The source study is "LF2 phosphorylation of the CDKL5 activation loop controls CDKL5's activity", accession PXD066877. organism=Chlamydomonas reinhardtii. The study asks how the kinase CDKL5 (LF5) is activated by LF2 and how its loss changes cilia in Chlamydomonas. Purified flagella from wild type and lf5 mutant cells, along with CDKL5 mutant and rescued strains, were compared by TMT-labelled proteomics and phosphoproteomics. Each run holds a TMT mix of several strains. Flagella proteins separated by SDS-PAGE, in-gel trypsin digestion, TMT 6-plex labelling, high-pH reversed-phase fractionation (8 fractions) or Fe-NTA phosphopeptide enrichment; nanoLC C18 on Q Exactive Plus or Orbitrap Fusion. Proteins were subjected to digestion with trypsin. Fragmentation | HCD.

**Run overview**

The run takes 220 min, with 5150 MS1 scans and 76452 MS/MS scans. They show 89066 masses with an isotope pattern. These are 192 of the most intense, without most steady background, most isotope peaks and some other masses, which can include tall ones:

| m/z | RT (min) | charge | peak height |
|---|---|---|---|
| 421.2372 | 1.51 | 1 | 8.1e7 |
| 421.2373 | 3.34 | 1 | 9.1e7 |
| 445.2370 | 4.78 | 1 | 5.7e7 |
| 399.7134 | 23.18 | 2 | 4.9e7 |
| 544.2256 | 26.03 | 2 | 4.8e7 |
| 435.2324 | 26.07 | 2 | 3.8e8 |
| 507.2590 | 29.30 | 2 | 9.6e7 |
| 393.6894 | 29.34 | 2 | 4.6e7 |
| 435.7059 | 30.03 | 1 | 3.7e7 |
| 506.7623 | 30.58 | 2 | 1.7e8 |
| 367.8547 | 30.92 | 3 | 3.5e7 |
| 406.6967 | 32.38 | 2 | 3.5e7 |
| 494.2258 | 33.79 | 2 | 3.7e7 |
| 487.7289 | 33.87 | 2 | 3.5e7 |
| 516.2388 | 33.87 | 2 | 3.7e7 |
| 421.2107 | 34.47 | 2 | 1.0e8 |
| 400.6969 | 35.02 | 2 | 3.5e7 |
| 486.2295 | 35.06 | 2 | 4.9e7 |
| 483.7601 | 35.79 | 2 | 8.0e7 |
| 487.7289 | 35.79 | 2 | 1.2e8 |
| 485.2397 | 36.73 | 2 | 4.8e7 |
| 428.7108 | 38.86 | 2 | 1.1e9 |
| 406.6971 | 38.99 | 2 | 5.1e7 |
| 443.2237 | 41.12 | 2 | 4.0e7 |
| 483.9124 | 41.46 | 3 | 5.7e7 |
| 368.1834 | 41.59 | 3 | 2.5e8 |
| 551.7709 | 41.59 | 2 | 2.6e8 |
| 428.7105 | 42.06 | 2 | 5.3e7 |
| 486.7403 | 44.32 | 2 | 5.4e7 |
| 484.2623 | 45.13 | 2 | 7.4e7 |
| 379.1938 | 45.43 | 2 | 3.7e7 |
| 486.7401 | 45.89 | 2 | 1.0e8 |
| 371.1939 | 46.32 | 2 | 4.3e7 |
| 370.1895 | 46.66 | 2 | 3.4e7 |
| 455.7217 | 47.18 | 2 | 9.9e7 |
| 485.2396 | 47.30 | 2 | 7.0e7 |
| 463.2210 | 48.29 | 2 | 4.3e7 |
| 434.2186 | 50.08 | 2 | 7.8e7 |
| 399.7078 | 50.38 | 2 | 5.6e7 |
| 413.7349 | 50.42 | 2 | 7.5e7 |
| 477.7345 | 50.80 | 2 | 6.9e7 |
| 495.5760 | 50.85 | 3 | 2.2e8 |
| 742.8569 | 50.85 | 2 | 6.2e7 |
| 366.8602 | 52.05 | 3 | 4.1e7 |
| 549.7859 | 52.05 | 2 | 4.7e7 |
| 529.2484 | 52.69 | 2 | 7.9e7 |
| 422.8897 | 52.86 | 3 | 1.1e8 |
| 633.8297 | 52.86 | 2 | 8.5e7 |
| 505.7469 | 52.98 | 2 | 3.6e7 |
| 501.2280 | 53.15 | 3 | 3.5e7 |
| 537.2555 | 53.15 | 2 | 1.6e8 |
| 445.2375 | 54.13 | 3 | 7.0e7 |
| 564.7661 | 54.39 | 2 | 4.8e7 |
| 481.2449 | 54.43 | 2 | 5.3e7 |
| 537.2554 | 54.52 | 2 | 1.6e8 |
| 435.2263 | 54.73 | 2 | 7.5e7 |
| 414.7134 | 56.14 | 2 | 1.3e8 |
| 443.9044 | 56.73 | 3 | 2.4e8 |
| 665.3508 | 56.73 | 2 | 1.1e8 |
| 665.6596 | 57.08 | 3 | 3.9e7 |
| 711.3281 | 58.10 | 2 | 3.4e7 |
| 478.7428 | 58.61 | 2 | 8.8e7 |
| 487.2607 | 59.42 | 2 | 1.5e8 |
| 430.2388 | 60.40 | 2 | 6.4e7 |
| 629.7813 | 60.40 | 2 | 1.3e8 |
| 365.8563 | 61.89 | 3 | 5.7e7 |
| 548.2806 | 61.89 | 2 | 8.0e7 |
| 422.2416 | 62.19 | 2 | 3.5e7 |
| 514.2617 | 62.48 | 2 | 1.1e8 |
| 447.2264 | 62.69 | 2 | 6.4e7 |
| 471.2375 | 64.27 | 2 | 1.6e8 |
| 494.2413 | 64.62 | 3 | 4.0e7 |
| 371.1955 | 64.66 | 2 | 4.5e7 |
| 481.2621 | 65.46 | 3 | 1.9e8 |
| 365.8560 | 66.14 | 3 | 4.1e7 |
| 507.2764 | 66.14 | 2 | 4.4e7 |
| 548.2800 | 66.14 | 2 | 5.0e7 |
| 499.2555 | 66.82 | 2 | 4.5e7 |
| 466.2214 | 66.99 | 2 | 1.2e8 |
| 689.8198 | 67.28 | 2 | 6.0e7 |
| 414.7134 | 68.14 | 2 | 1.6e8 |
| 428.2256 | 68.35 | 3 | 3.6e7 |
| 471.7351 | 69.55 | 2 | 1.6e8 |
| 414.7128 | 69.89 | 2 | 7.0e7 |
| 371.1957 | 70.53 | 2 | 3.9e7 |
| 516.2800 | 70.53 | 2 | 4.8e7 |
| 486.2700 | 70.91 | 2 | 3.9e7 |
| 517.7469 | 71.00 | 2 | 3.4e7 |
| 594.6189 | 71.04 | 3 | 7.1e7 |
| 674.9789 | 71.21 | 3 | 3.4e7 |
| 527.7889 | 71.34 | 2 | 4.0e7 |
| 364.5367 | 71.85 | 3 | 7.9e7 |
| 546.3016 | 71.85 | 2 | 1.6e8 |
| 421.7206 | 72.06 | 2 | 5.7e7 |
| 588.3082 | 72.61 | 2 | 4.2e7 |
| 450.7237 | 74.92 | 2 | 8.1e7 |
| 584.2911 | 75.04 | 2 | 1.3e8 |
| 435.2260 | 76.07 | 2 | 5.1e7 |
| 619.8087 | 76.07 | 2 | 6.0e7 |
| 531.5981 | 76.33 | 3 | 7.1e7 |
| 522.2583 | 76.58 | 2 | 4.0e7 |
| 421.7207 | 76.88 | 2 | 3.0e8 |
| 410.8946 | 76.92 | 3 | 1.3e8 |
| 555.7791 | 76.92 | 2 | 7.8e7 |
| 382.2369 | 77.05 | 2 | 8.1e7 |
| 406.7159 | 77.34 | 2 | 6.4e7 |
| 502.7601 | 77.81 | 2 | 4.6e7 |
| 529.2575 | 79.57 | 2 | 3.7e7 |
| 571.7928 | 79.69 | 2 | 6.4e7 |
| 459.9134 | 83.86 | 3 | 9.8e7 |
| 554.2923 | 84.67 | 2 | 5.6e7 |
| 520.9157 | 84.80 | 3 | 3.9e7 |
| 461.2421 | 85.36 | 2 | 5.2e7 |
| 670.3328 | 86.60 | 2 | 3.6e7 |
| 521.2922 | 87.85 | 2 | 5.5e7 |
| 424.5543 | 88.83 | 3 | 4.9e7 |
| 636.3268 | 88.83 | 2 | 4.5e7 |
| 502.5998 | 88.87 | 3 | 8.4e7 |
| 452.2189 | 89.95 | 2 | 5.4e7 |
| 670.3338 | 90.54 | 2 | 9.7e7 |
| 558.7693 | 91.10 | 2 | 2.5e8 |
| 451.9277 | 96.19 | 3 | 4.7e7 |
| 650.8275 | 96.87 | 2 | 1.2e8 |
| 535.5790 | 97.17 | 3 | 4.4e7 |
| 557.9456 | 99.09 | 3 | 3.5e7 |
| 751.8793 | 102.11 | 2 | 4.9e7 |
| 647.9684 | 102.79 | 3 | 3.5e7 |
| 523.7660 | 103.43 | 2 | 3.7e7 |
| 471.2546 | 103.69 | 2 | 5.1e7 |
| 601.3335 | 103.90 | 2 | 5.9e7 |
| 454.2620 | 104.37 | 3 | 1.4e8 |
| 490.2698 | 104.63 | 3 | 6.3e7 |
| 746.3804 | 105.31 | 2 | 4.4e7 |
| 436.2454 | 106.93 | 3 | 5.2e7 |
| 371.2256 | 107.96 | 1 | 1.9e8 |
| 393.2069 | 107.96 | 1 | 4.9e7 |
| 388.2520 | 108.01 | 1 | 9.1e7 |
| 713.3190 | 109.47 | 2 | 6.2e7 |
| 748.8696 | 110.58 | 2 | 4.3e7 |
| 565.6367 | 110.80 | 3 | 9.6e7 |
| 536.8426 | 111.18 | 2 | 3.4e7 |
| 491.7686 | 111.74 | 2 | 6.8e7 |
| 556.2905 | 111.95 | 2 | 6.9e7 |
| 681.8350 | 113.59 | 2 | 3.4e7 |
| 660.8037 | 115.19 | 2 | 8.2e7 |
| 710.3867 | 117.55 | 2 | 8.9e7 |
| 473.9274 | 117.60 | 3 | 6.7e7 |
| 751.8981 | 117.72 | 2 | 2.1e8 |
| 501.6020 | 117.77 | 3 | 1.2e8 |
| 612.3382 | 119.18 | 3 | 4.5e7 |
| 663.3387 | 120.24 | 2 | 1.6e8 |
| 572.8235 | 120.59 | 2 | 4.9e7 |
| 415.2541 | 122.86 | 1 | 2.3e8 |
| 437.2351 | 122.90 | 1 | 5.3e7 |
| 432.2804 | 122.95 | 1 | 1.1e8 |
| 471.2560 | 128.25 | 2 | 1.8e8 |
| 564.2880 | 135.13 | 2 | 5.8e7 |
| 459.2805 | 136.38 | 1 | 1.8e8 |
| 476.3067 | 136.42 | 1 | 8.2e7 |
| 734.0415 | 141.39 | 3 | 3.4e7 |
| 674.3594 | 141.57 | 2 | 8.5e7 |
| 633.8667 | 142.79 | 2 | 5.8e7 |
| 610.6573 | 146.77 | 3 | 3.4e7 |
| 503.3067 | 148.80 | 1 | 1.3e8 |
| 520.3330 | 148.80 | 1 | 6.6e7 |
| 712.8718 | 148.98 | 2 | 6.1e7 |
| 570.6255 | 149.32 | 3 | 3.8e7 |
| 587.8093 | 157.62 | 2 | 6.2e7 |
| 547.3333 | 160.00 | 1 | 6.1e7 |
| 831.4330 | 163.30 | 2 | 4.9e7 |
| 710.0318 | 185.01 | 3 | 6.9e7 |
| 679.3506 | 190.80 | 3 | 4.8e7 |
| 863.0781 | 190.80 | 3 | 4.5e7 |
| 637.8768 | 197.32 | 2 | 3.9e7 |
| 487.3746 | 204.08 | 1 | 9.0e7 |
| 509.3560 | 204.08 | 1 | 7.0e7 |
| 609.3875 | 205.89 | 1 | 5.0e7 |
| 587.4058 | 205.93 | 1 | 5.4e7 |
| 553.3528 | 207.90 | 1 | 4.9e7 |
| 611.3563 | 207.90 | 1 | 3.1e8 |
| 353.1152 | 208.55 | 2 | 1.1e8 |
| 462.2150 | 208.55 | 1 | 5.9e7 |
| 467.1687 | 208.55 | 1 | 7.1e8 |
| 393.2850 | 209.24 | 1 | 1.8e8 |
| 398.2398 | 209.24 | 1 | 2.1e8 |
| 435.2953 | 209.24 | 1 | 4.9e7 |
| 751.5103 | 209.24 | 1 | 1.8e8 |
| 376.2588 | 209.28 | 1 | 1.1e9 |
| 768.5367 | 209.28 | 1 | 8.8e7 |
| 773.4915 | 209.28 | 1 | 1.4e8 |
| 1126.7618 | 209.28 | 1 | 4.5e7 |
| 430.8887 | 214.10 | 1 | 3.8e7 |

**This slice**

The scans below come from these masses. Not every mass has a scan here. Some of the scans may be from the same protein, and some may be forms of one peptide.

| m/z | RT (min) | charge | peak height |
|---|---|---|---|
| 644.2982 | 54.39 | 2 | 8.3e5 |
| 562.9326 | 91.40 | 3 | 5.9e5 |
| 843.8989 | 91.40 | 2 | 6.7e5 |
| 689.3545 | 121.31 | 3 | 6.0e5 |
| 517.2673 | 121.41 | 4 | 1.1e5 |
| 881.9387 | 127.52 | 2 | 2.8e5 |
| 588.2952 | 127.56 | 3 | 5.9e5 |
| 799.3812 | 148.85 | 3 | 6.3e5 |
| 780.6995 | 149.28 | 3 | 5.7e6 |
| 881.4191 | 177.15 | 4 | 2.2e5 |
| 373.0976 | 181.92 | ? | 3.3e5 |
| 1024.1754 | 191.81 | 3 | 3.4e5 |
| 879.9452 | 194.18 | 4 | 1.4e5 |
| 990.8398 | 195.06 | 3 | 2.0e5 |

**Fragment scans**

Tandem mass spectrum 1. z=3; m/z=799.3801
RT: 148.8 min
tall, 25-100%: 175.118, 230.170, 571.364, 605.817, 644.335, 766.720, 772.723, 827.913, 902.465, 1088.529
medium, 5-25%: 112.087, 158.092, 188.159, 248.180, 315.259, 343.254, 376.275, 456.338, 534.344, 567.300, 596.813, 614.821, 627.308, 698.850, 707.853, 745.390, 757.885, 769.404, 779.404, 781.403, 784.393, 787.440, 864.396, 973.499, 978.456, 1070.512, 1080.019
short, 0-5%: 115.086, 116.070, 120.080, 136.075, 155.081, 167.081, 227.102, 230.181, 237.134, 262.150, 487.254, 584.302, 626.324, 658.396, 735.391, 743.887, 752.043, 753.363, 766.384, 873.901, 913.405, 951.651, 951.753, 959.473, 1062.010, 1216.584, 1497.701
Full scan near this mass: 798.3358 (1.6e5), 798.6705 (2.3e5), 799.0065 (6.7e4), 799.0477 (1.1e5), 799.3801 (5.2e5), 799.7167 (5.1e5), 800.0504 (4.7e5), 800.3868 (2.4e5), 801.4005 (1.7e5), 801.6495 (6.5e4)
Ion assignments:
112.087: Imm-R-17
158.092: y1-17
175.118: y1
230.170: cleaved tag
262.150: y2
315.259: a1
343.254: b1
456.338: b2
571.364: b3
605.817: y12-98^2+
626.324: y6-18
627.308: y6-17
644.335: y6
658.396: b4
698.850: y14-98^2+
757.885: b12^2+
766.720: parent-98^3+
784.393: y8-98
787.440: b5
827.913: b14-98^2+
864.396: y17-98^2+
902.465: b6
973.499: b7
978.456: y19-98^2+
1070.512: b8-18
1088.529: b8
1216.584: b9
Match: (+229.16)-LLDSEDADQAARAS(+79.97)PPSTSR, near certain, 99%
Source protein: Uncharacterized protein (CHLRE_03g169450v5, A0A2K3DWZ6)

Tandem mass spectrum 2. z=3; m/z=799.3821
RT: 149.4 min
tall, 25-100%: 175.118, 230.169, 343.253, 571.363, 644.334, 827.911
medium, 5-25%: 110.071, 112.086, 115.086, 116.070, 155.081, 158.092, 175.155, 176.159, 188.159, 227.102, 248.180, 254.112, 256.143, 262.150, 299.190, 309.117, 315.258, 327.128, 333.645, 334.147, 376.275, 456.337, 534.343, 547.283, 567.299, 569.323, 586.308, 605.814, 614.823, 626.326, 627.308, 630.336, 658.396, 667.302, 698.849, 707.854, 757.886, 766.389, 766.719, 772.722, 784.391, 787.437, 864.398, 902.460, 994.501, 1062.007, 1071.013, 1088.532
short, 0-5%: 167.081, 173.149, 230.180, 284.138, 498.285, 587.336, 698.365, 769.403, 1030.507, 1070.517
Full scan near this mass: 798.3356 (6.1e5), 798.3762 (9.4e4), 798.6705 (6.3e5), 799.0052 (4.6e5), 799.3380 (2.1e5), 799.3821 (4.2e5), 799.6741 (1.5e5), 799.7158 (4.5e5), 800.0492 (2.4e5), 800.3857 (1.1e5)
Same precursor as scan 1. The peaks in common include scan 1's b4, b5, b6, b8, b12^2+, y1, y2 and y6.
Ion assignments:
112.086: Imm-R-17
158.092: y1-17
175.118: y1
230.169: cleaved tag
262.150: y2
315.258: a1
343.253: b1
456.337: b2
547.283: y5
571.363: b3
605.814: y12-98^2+
626.326: y6-18
627.308: y6-17
644.334: y6
658.396: b4
698.849: y14-98^2+
757.886: b12^2+
766.719: parent-98^3+
784.391: y8-98
787.437: b5
827.911: b14-98^2+
864.398: y17-98^2+
902.460: b6
1070.517: b8-18
1088.532: b8
Match: (+229.16)-LLDSEDADQAARAS(+79.97)PPSTSR, near certain, 99%
Source protein: Uncharacterized protein (CHLRE_03g169450v5, A0A2K3DWZ6)

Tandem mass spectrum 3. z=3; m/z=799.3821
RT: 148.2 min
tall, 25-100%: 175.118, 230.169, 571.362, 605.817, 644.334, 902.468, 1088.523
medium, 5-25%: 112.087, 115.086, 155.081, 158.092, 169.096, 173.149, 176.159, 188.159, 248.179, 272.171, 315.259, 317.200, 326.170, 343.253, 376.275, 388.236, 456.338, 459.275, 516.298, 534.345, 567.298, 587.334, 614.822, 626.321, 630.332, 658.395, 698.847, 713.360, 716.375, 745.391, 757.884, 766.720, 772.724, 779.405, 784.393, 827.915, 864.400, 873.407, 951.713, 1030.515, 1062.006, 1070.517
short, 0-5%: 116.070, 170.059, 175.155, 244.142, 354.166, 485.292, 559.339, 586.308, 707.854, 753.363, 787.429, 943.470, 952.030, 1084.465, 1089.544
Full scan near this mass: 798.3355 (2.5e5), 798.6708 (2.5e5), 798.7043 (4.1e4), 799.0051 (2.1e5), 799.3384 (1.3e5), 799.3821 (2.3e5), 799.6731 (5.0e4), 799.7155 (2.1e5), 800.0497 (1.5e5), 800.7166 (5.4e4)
Same precursor as scan 2. The peaks in common include that scan's b3, b4, b5, b6, b8, b12^2+, y1 and y6.
Ion assignments:
112.087: Imm-R-17
158.092: y1-17
175.118: y1
230.169: cleaved tag
244.142: y2-18
315.259: a1
343.253: b1
456.338: b2
571.362: b3
605.817: y12-98^2+
626.321: y6-18
644.334: y6
658.395: b4
698.847: y14-98^2+
713.360: y7-98
757.884: b12^2+
766.720: parent-98^3+
784.393: y8-98
787.429: b5
827.915: b14-98^2+
864.400: y17-98^2+
902.468: b6
1070.517: b8-18
1088.523: b8
Match: (+229.16)-LLDSEDADQAARAS(+79.97)PPSTSR, near certain, 98%
Source protein: Uncharacterized protein (CHLRE_03g169450v5, A0A2K3DWZ6)

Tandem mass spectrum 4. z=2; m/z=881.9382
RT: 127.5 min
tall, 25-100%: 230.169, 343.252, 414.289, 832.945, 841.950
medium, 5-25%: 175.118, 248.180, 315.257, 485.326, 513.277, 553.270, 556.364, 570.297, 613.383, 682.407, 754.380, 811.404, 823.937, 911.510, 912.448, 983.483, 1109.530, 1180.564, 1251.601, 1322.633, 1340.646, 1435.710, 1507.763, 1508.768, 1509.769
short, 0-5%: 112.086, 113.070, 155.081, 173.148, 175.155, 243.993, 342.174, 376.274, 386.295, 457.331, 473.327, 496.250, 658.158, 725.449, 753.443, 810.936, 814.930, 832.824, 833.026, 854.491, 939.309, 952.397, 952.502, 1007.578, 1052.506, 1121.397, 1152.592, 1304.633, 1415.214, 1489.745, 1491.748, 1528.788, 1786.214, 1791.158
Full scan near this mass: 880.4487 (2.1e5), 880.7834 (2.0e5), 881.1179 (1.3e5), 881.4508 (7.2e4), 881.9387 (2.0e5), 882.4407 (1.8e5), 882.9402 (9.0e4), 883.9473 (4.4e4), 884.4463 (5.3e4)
Ion assignments:
112.086: Imm-R-17
155.081: int(GP)
175.118: y1
230.169: cleaved tag
315.257: a1
342.174: y3-17
343.252: b1
386.295: a2
414.289: b2
457.331: a3
485.326: b3
496.250: y5-17
513.277: y5
553.270: y6-17
556.364: b4
570.297: y6
613.383: b5
682.407: b6-98
753.443: b7-98
754.380: y8
811.404: y9
832.945: parent-98^2+
854.491: b8-98
911.510: b9-98
912.448: y10
983.483: y11
1052.506: y12-98
1109.530: y13-98
1180.564: y14-98
1251.601: y15-98
1322.633: y16-98
Match: (+229.16)-LAAAGS(+79.97)ATGPSGPGPSR, near certain, 99%
Source protein: Uncharacterized protein (CHLRE_06g305400v5, A0A2K3DRA4)

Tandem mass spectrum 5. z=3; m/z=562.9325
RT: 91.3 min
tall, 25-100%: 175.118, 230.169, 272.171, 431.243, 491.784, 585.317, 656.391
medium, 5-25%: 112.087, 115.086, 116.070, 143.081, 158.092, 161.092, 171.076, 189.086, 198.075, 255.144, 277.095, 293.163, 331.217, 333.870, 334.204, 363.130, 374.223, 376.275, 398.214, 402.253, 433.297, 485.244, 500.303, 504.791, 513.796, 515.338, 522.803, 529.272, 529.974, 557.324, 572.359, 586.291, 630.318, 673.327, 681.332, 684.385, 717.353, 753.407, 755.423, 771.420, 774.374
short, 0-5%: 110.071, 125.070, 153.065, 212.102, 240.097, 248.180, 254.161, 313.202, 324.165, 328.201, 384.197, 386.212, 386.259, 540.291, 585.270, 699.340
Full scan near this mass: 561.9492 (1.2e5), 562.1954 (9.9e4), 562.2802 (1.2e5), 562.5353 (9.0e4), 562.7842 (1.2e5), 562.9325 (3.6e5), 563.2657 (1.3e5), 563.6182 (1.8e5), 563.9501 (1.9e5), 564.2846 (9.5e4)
Ion assignments:
112.087: Imm-R-17
158.092: y1-17
161.092: int(ST-28)
171.076: int(ST-18)
175.118: y1
189.086: int(ST)
212.102: int(GPG)
230.169: cleaved tag
254.161: y2-18
255.144: y2-17
272.171: y2
374.223: b2
431.243: b3
529.272: y5-98
557.324: a5
585.317: b5
630.318: y6-98
656.391: a6
684.385: b6
717.353: y7-98
753.407: b7-18
771.420: b7
Match: (+229.16)-GSGPGVSTSTSTS(+79.97)PR, very likely, 85%; else (+229.16)-GSGPGVSTSTS(+79.97)TSPR, long shot, 5%
Too few site-determining ions to place the modification firmly.
Source protein: OTU domain-containing protein (CHLRE_09g392250v5, A0A2K3DDE7)

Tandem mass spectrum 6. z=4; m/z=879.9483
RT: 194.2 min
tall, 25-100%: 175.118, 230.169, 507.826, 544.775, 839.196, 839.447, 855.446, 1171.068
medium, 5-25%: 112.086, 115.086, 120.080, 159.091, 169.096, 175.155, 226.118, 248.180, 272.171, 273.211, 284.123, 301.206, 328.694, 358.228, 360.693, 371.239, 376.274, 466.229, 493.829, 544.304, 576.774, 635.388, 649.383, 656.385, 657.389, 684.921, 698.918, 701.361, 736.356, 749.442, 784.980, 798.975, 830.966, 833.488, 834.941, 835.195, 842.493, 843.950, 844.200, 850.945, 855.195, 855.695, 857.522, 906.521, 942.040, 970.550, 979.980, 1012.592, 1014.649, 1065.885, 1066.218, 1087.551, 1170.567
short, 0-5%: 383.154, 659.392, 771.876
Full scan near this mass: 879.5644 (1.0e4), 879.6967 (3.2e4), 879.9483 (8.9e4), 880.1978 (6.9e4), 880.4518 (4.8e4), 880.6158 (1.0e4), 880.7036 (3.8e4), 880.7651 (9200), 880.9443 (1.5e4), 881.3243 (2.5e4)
Ion assignments:
112.086: Imm-R-17
159.091: Imm-W
175.118: y1
230.169: cleaved tag
273.211: a1
284.123: int(PGE)
301.206: b1
328.694: y5-64^2+
358.228: b2
360.693: y5^2+
371.239: y3-64
507.826: b5^2+
544.304: b3
544.775: y9-64^2+
576.774: y9^2+
649.383: b8^2+
656.385: y5-64
657.389: b4
698.918: b9^2+
749.442: b10^2+
798.975: b11^2+
833.488: b12-18^2+
842.493: b12^2+
855.195: parent-98^4+
855.446: parent-98^4+ isotope
855.695: parent-98^4+ 2nd isotope
906.521: b13^2+
942.040: b14^2+
970.550: b15^2+
1014.649: b5
Match: (+229.16)-AGWLK(+229.16)PGEVTVSQAGWAS(+79.97)PGYDRELM(+15.99)R via the M+1 peak, very likely, 90%; else (+229.16)-AGWLK(+229.16)PGEVTVSQAGWASPGY(+79.97)DRELM(+15.99)R via the M+1 peak, long shot, 5%
Too few site-determining ions to place the modification firmly.
Source protein: HNH nuclease domain-containing protein (CHLRE_09g403900v5, A8J1M7)

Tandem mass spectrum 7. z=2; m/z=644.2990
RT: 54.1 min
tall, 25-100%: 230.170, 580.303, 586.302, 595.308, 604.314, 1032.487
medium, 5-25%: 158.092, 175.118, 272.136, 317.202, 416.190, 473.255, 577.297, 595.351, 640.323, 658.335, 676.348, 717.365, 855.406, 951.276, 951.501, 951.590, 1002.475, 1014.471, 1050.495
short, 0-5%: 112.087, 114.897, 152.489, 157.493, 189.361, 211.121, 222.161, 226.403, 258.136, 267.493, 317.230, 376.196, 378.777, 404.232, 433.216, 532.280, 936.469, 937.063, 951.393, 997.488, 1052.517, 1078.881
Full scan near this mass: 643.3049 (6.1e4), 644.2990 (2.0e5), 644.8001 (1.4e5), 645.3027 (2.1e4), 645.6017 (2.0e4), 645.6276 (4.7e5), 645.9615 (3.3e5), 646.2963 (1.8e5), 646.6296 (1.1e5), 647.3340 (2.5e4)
Ion assignments:
112.087: Imm-R-17
158.092: y1-17
175.118: y1
230.170: cleaved tag
258.136: y6-17^2+
272.136: y3-17
317.202: b1
376.196: y4
404.232: b2
416.190: y5-17
433.216: y5
473.255: b3-98
532.280: y6
595.308: parent-98^2+
658.335: b5-98
717.365: y8
Match: (+229.16)-SSS(+79.97)GQVGSGGR, very likely, 95%
Source protein: OTU domain-containing protein (CHLRE_09g392250v5, A0A2K3DDE7)

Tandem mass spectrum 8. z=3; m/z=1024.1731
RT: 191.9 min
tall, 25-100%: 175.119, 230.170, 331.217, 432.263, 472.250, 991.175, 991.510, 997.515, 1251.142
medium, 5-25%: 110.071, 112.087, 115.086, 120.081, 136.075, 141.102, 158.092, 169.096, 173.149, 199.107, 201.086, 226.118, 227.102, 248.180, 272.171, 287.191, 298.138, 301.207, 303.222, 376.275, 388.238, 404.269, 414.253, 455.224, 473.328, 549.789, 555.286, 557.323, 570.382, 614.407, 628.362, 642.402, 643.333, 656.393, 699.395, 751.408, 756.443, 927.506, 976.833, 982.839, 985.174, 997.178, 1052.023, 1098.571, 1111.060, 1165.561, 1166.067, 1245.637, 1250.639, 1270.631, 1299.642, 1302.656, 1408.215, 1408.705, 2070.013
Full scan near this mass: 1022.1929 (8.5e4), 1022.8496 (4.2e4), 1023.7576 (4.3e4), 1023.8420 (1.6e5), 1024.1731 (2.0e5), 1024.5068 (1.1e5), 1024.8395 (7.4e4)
Ion assignments:
112.087: Imm-R-17
120.081: Imm-F
136.075: Imm-Y
141.102: int(PA-28)
158.092: y1-17
169.096: int(PA)
175.119: y1
199.107: int(TP)
201.086: int(AE)
230.170: cleaved tag
298.138: int(PAE)
303.222: a1
331.217: b1
404.269: a2
414.253: b2-18
432.263: b2
455.224: y4-17
472.250: y4
555.286: y5-98
614.407: a4
642.402: b4
643.333: y12-98^2+
751.408: y7-98
756.443: b6
927.506: b9
991.175: parent-98^3+
991.510: parent-98^3+ isotope
1098.571: b12
1111.060: b23^2+
1165.561: y26-98^2+
1166.067: y26-98^2+ isotope
1245.637: b13
1250.639: b26-98^2+
1251.142: b26-98^2+ isotope
1270.631: y28-98^2+
1302.656: b14
Match: (+229.16)-TTPLGGGGGGGGFGLAAESYGARPVT(+79.97)PAER via the M+1 peak, very likely, 90%
Source protein: Uncharacterized protein (CHLRE_06g305400v5, A0A2K3DRA4)

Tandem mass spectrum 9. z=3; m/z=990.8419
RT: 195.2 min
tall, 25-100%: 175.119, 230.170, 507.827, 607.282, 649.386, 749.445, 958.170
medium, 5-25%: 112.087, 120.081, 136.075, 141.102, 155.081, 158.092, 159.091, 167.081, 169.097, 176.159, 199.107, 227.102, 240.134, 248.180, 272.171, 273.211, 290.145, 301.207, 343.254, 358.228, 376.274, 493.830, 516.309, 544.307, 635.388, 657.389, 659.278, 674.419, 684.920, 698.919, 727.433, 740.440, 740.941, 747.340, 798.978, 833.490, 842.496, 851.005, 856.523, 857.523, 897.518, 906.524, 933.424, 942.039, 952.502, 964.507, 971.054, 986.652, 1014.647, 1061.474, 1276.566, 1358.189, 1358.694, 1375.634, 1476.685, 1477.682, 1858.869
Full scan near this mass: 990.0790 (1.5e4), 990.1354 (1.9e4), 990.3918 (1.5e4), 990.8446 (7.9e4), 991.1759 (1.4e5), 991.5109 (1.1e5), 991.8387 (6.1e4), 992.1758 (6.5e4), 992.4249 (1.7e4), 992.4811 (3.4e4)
Ion assignments:
112.087: Imm-R-17
136.075: Imm-Y
155.081: int(PG)
158.092: y1-17
159.091: Imm-W
175.119: y1
230.170: cleaved tag
273.211: a1
290.145: y2
301.207: b1
358.228: b2
507.827: b5^2+
516.309: a3
544.307: b3
607.282: y5
649.386: b8^2+
657.389: b4
698.919: b9^2+
740.440: b10-18^2+
740.941: b10-18^2+ isotope
747.340: y7-98
749.445: b10^2+
798.978: b11^2+
833.490: b12-18^2+
842.496: b12^2+
897.518: b13-18^2+
906.524: b13^2+
933.424: y8-98
942.039: b14^2+
958.170: parent-98^3+
986.652: a5
1014.647: b5
1061.474: y10-98
1276.566: y12-98
1375.634: y13-98
1476.685: y14-98
1477.682: y14-98 isotope
1858.869: y18-98
Match: (+229.16)-AGWLK(+229.16)PGEVTVSQAGWAS(+79.97)PGYDR, very likely, 90%
Source protein: HNH nuclease domain-containing protein (CHLRE_09g403900v5, A8J1M7)

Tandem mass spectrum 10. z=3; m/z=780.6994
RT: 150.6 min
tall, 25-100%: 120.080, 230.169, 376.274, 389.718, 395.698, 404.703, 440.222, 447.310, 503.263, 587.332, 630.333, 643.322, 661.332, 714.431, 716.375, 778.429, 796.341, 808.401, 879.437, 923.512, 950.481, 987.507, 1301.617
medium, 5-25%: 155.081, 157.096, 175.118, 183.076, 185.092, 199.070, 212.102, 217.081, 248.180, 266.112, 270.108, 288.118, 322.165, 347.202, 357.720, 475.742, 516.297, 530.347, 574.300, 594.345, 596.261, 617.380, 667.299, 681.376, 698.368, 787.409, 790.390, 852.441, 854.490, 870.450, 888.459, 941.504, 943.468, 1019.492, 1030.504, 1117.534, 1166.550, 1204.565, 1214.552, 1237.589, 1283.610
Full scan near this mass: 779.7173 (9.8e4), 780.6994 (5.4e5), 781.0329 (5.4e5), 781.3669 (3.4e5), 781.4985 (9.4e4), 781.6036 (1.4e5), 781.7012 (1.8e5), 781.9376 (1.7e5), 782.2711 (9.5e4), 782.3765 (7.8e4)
Ion assignments:
120.080: Imm-F
157.096: int(PS-28)
185.092: int(PS)
199.070: int(SE-18)
217.081: int(SE)
230.169: cleaved tag
270.108: int(ASE-18)
288.118: int(ASE)
357.720: y5-64^2+
376.274: y1
389.718: y5^2+
447.310: y2
503.263: b3
530.347: y3-64
574.300: b4
594.345: y3
617.380: y4-64
643.322: b5-18
661.332: b5
681.376: y4
714.431: y5-64
778.429: y5
790.390: b6-18
808.401: b6
879.437: b7
950.481: b8
1019.492: b9-18
1166.550: b10
1237.589: b11
Match: (+229.16)-ASDASFAASEASS(+79.97)APSM(+15.99)AK(+229.16), toss-up, 55%; else (+229.16)-ASDASFAASEAS(+79.97)SAPSM(+15.99)AK(+229.16), toss-up, 40%
Too few site-determining ions to place the modification firmly.
Source protein: EF-hand domain-containing protein (CHLRE_16g693204v5, A0A2K3CSE6)

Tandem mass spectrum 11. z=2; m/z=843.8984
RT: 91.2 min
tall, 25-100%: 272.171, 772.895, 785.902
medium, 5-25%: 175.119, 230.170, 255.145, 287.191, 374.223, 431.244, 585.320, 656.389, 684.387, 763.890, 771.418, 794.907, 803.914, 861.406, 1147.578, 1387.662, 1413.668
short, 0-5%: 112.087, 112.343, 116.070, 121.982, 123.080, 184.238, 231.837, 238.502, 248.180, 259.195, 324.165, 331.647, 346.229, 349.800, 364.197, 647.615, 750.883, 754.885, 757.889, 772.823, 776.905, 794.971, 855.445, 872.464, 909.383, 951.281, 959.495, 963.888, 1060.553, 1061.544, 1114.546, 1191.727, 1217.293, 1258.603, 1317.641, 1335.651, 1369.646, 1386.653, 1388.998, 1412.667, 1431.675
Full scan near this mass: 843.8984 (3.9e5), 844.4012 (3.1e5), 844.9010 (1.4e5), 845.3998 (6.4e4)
Same neutral mass as scan 5, at another charge and at about the same time. Recurring here: that scan's b2, b3, b5, b6, b7, y1 and y2.
Ion assignments:
112.087: Imm-R-17
175.119: y1
230.170: cleaved tag
255.145: y2-17
259.195: a1
272.171: y2
287.191: b1
346.229: a2
374.223: b2
431.244: b3
585.320: b5
656.389: a6
684.387: b6
771.418: b7
794.907: parent-98^2+
872.464: b8
959.495: b9
1060.553: b10
1147.578: b11
1317.641: b13-98
Match: (+229.16)-GSGPGVSTSTSTS(+79.97)PR, very likely, 95%
Source protein: OTU domain-containing protein (CHLRE_09g392250v5, A0A2K3DDE7)

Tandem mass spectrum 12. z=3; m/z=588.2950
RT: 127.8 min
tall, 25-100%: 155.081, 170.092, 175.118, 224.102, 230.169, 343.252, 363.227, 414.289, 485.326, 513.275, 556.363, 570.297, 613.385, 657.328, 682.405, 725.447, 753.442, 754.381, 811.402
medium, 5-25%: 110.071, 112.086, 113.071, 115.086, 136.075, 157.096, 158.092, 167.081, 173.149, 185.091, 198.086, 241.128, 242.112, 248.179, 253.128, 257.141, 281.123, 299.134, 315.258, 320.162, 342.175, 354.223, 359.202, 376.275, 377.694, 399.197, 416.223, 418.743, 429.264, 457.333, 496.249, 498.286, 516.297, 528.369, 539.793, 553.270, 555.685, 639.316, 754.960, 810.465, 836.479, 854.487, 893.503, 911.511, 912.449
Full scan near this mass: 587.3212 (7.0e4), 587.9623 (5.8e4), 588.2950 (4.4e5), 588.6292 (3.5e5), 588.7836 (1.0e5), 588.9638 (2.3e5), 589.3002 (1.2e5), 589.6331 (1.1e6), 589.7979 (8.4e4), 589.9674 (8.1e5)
The same neutral mass as scan 4, at another charge and at about the same time. Shared peaks include scan 4's b4, b5, y1, y5, y6, y8, y9 and y10.
Ion assignments:
112.086: Imm-R-17
155.081: int(GP)
157.096: int(PS-28)
158.092: y1-17
167.081: int(PS-18)
175.118: y1
185.091: int(PS)
224.102: int(GPS-18)
230.169: cleaved tag
242.112: int(GPS)
257.141: y5^2+
299.134: int(GPSG)
315.258: a1
320.162: y7-18^2+
342.175: y3-17
343.252: b1
359.202: y3
377.694: y8^2+
399.197: y4-17
414.289: b2
416.223: y4
457.333: a3
485.326: b3
496.249: y5-17
513.275: y5
528.369: a4
553.270: y6-17
556.363: b4
570.297: y6
613.385: b5
639.316: y7-18
657.328: y7
682.405: b6-98
753.442: b7-98
754.381: y8
811.402: y9
854.487: b8-98
911.511: b9-98
912.449: y10
Match: (+229.16)-LAAAGS(+79.97)ATGPSGPGPSR, near certain, 98%
Source protein: Uncharacterized protein (CHLRE_06g305400v5, A0A2K3DRA4)

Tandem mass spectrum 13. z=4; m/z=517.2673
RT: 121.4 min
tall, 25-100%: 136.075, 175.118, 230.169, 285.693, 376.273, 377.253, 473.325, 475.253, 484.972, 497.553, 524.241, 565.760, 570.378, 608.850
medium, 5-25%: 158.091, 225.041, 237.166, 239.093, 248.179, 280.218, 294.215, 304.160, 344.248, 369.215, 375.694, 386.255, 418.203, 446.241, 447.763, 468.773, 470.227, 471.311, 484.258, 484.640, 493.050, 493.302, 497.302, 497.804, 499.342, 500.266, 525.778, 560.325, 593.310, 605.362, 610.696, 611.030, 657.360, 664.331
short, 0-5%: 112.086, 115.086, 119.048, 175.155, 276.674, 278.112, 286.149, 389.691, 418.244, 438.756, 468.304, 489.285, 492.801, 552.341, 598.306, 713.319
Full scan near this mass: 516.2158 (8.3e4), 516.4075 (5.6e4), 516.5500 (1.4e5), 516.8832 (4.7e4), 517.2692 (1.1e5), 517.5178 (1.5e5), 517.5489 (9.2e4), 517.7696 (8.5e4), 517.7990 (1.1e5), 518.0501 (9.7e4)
Ion assignments:
112.086: Imm-R-17
136.075: Imm-Y
230.169: cleaved tag
237.166: y2^2+
276.674: b3-98^2+
278.112: int(YN)
285.693: y3^2+
369.215: b6-98^2+
376.273: y1
389.691: b5^2+
418.203: b6^2+
473.325: y2
475.253: b8-98^2+
524.241: b8^2+
525.778: b9-98^2+
552.341: b3-98
565.760: b9-18^2+
570.378: y3
664.331: b11-98^2+
713.319: b11^2+
Match: (+229.16)-RPS(+79.97)GAGPDTYNAPPK(+229.16), near certain, 99%
Source protein: EF-hand domain-containing protein (CHLRE_16g693204v5, A0A2K3CSE6)

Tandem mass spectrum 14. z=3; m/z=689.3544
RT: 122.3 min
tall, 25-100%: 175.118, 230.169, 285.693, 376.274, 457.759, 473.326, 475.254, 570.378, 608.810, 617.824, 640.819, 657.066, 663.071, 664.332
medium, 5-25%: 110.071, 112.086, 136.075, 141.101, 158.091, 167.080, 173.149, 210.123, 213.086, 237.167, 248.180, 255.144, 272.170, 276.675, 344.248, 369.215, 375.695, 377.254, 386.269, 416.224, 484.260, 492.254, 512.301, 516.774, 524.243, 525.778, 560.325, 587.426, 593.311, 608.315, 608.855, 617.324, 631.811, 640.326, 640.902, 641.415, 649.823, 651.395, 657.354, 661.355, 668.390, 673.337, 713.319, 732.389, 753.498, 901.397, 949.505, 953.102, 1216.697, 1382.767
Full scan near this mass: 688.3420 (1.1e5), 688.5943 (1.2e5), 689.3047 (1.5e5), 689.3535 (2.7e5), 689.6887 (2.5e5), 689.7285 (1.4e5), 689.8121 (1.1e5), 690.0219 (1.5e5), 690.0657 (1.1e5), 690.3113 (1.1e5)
The same neutral mass as scan 13, in a different charge state. Shared peaks include that scan's b8^2+, b11^2+, y1, y2, y2^2+, y3 and y3^2+.
Ion assignments:
112.086: Imm-R-17
136.075: Imm-Y
230.169: cleaved tag
237.167: y2^2+
276.675: b3-98^2+
285.693: y3^2+
369.215: b6-98^2+
376.274: y1
386.269: b1
473.326: y2
475.254: b8-98^2+
524.243: b8^2+
525.778: b9-98^2+
570.378: y3
641.415: y4
664.332: b11-98^2+
713.319: b11^2+
949.505: b8-98
Match: (+229.16)-RPS(+79.97)GAGPDTYNAPPK(+229.16), near certain, 99%
Source protein: EF-hand domain-containing protein (CHLRE_16g693204v5, A0A2K3CSE6)

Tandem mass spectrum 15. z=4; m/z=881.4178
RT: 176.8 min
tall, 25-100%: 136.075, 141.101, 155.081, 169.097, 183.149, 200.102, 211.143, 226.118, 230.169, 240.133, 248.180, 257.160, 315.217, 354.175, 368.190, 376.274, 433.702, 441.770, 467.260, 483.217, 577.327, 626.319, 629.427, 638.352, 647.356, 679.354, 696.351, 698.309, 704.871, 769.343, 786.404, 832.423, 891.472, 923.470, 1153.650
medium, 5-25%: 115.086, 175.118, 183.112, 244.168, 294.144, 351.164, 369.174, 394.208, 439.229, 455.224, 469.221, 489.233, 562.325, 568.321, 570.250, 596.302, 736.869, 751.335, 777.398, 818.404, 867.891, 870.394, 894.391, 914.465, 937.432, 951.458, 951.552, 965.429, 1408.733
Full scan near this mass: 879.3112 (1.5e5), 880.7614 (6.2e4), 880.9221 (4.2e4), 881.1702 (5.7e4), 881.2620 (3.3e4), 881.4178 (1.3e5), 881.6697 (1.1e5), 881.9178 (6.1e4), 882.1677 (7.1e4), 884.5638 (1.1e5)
Ion assignments: none made
Match: not identified

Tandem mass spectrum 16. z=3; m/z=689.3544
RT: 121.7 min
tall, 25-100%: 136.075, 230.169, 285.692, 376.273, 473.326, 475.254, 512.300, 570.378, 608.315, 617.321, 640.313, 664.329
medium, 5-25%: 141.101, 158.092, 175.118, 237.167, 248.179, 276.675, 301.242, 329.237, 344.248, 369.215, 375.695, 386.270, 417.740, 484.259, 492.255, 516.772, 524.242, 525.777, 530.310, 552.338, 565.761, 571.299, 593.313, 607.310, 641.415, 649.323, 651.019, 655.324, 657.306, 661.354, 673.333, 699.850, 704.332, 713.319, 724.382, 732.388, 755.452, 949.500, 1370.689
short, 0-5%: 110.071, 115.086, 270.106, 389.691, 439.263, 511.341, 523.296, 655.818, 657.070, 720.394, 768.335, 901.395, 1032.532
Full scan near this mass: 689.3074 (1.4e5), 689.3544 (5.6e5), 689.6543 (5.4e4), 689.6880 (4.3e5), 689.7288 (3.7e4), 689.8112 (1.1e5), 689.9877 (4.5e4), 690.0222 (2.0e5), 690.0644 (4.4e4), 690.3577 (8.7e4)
The same precursor as scan 14. The peaks in common include scan 14's b8^2+, b11^2+, y1, y2, y2^2+, y3, y3^2+ and y4.
Ion assignments:
136.075: Imm-Y
230.169: cleaved tag
237.167: y2^2+
270.106: int(GPD)
276.675: b3-98^2+
285.692: y3^2+
369.215: b6-98^2+
376.273: y1
386.270: b1
389.691: b5^2+
417.740: b7-98^2+
473.326: y2
475.254: b8-98^2+
524.242: b8^2+
525.777: b9-98^2+
552.338: b3-98
565.761: b9-18^2+
570.378: y3
607.310: b10-98^2+
641.415: y4
664.329: b11-98^2+
699.850: b12-98^2+
713.319: b11^2+
755.452: y5
949.500: b8-98
Match: (+229.16)-RPS(+79.97)GAGPDTYNAPPK(+229.16), near certain, 99%
Source protein: EF-hand domain-containing protein (CHLRE_16g693204v5, A0A2K3CSE6)

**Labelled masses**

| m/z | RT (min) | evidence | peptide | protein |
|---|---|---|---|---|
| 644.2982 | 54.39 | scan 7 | (+229.16)-SSS(+79.97)GQVGSGGR | OTU domain-containing protein (A0A2K3DDE7) |
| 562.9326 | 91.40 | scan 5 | (+229.16)-GSGPGVSTSTSTS(+79.97)PR (site uncertain) | OTU domain-containing protein (A0A2K3DDE7) |
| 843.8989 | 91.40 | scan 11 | (+229.16)-GSGPGVSTSTSTS(+79.97)PR | OTU domain-containing protein (A0A2K3DDE7) |
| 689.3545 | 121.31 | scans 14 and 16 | (+229.16)-RPS(+79.97)GAGPDTYNAPPK(+229.16) | EF-hand domain-containing protein (A0A2K3CSE6) |
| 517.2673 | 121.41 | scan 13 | (+229.16)-RPS(+79.97)GAGPDTYNAPPK(+229.16) | EF-hand domain-containing protein (A0A2K3CSE6) |
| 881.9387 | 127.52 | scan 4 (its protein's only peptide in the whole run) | (+229.16)-LAAAGS(+79.97)ATGPSGPGPSR | Uncharacterized protein (A0A2K3DRA4) (rests on one peptide) |
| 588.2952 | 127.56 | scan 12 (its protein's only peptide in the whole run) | (+229.16)-LAAAGS(+79.97)ATGPSGPGPSR | Uncharacterized protein (A0A2K3DRA4) (rests on one peptide) |
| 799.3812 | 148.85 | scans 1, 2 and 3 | (+229.16)-LLDSEDADQAARAS(+79.97)PPSTSR | Uncharacterized protein (A0A2K3DWZ6) |
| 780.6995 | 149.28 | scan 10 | (+229.16)-ASDASFAASEASS(+79.97)APSM(+15.99)AK(+229.16) (site uncertain) | EF-hand domain-containing protein (A0A2K3CSE6) |
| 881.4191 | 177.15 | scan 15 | unassigned | - |
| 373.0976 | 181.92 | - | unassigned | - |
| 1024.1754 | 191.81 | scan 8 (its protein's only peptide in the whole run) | (+229.16)-TTPLGGGGGGGGFGLAAESYGARPVT(+79.97)PAER via the M+1 peak | Uncharacterized protein (A0A2K3DRA4) (rests on one peptide) |
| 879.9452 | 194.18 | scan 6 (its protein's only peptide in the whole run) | (+229.16)-AGWLK(+229.16)PGEVTVSQAGWAS(+79.97)PGYDRELM(+15.99)R via the M+1 peak (site uncertain) | HNH nuclease domain-containing protein (A8J1M7) (rests on one peptide) |
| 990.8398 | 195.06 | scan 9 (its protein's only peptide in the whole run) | (+229.16)-AGWLK(+229.16)PGEVTVSQAGWAS(+79.97)PGYDR | HNH nuclease domain-containing protein (A8J1M7) (rests on one peptide) |

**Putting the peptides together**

- Scans 4, 8 and 12: 2 peptides of Uncharacterized protein (CHLRE_06g305400v5, A0A2K3DRA4). These scans cover residues 128-144 and 603-632 of its 730 residues.
- Scans 5, 7 and 11: 2 peptides of OTU domain-containing protein (CHLRE_09g392250v5, A0A2K3DDE7). These scans cover residues 473-487 and 525-535 of its 579 residues.
- Scans 6 and 9: 2 peptides of HNH nuclease domain-containing protein (CHLRE_09g403900v5, A8J1M7). These scans cover residues 299-325 of its 348 residues.
- Scans 10, 13, 14 and 16: 2 peptides of EF-hand domain-containing protein (CHLRE_16g693204v5, A0A2K3CSE6). These scans cover residues 480-498 and 507-521 of its 1104 residues.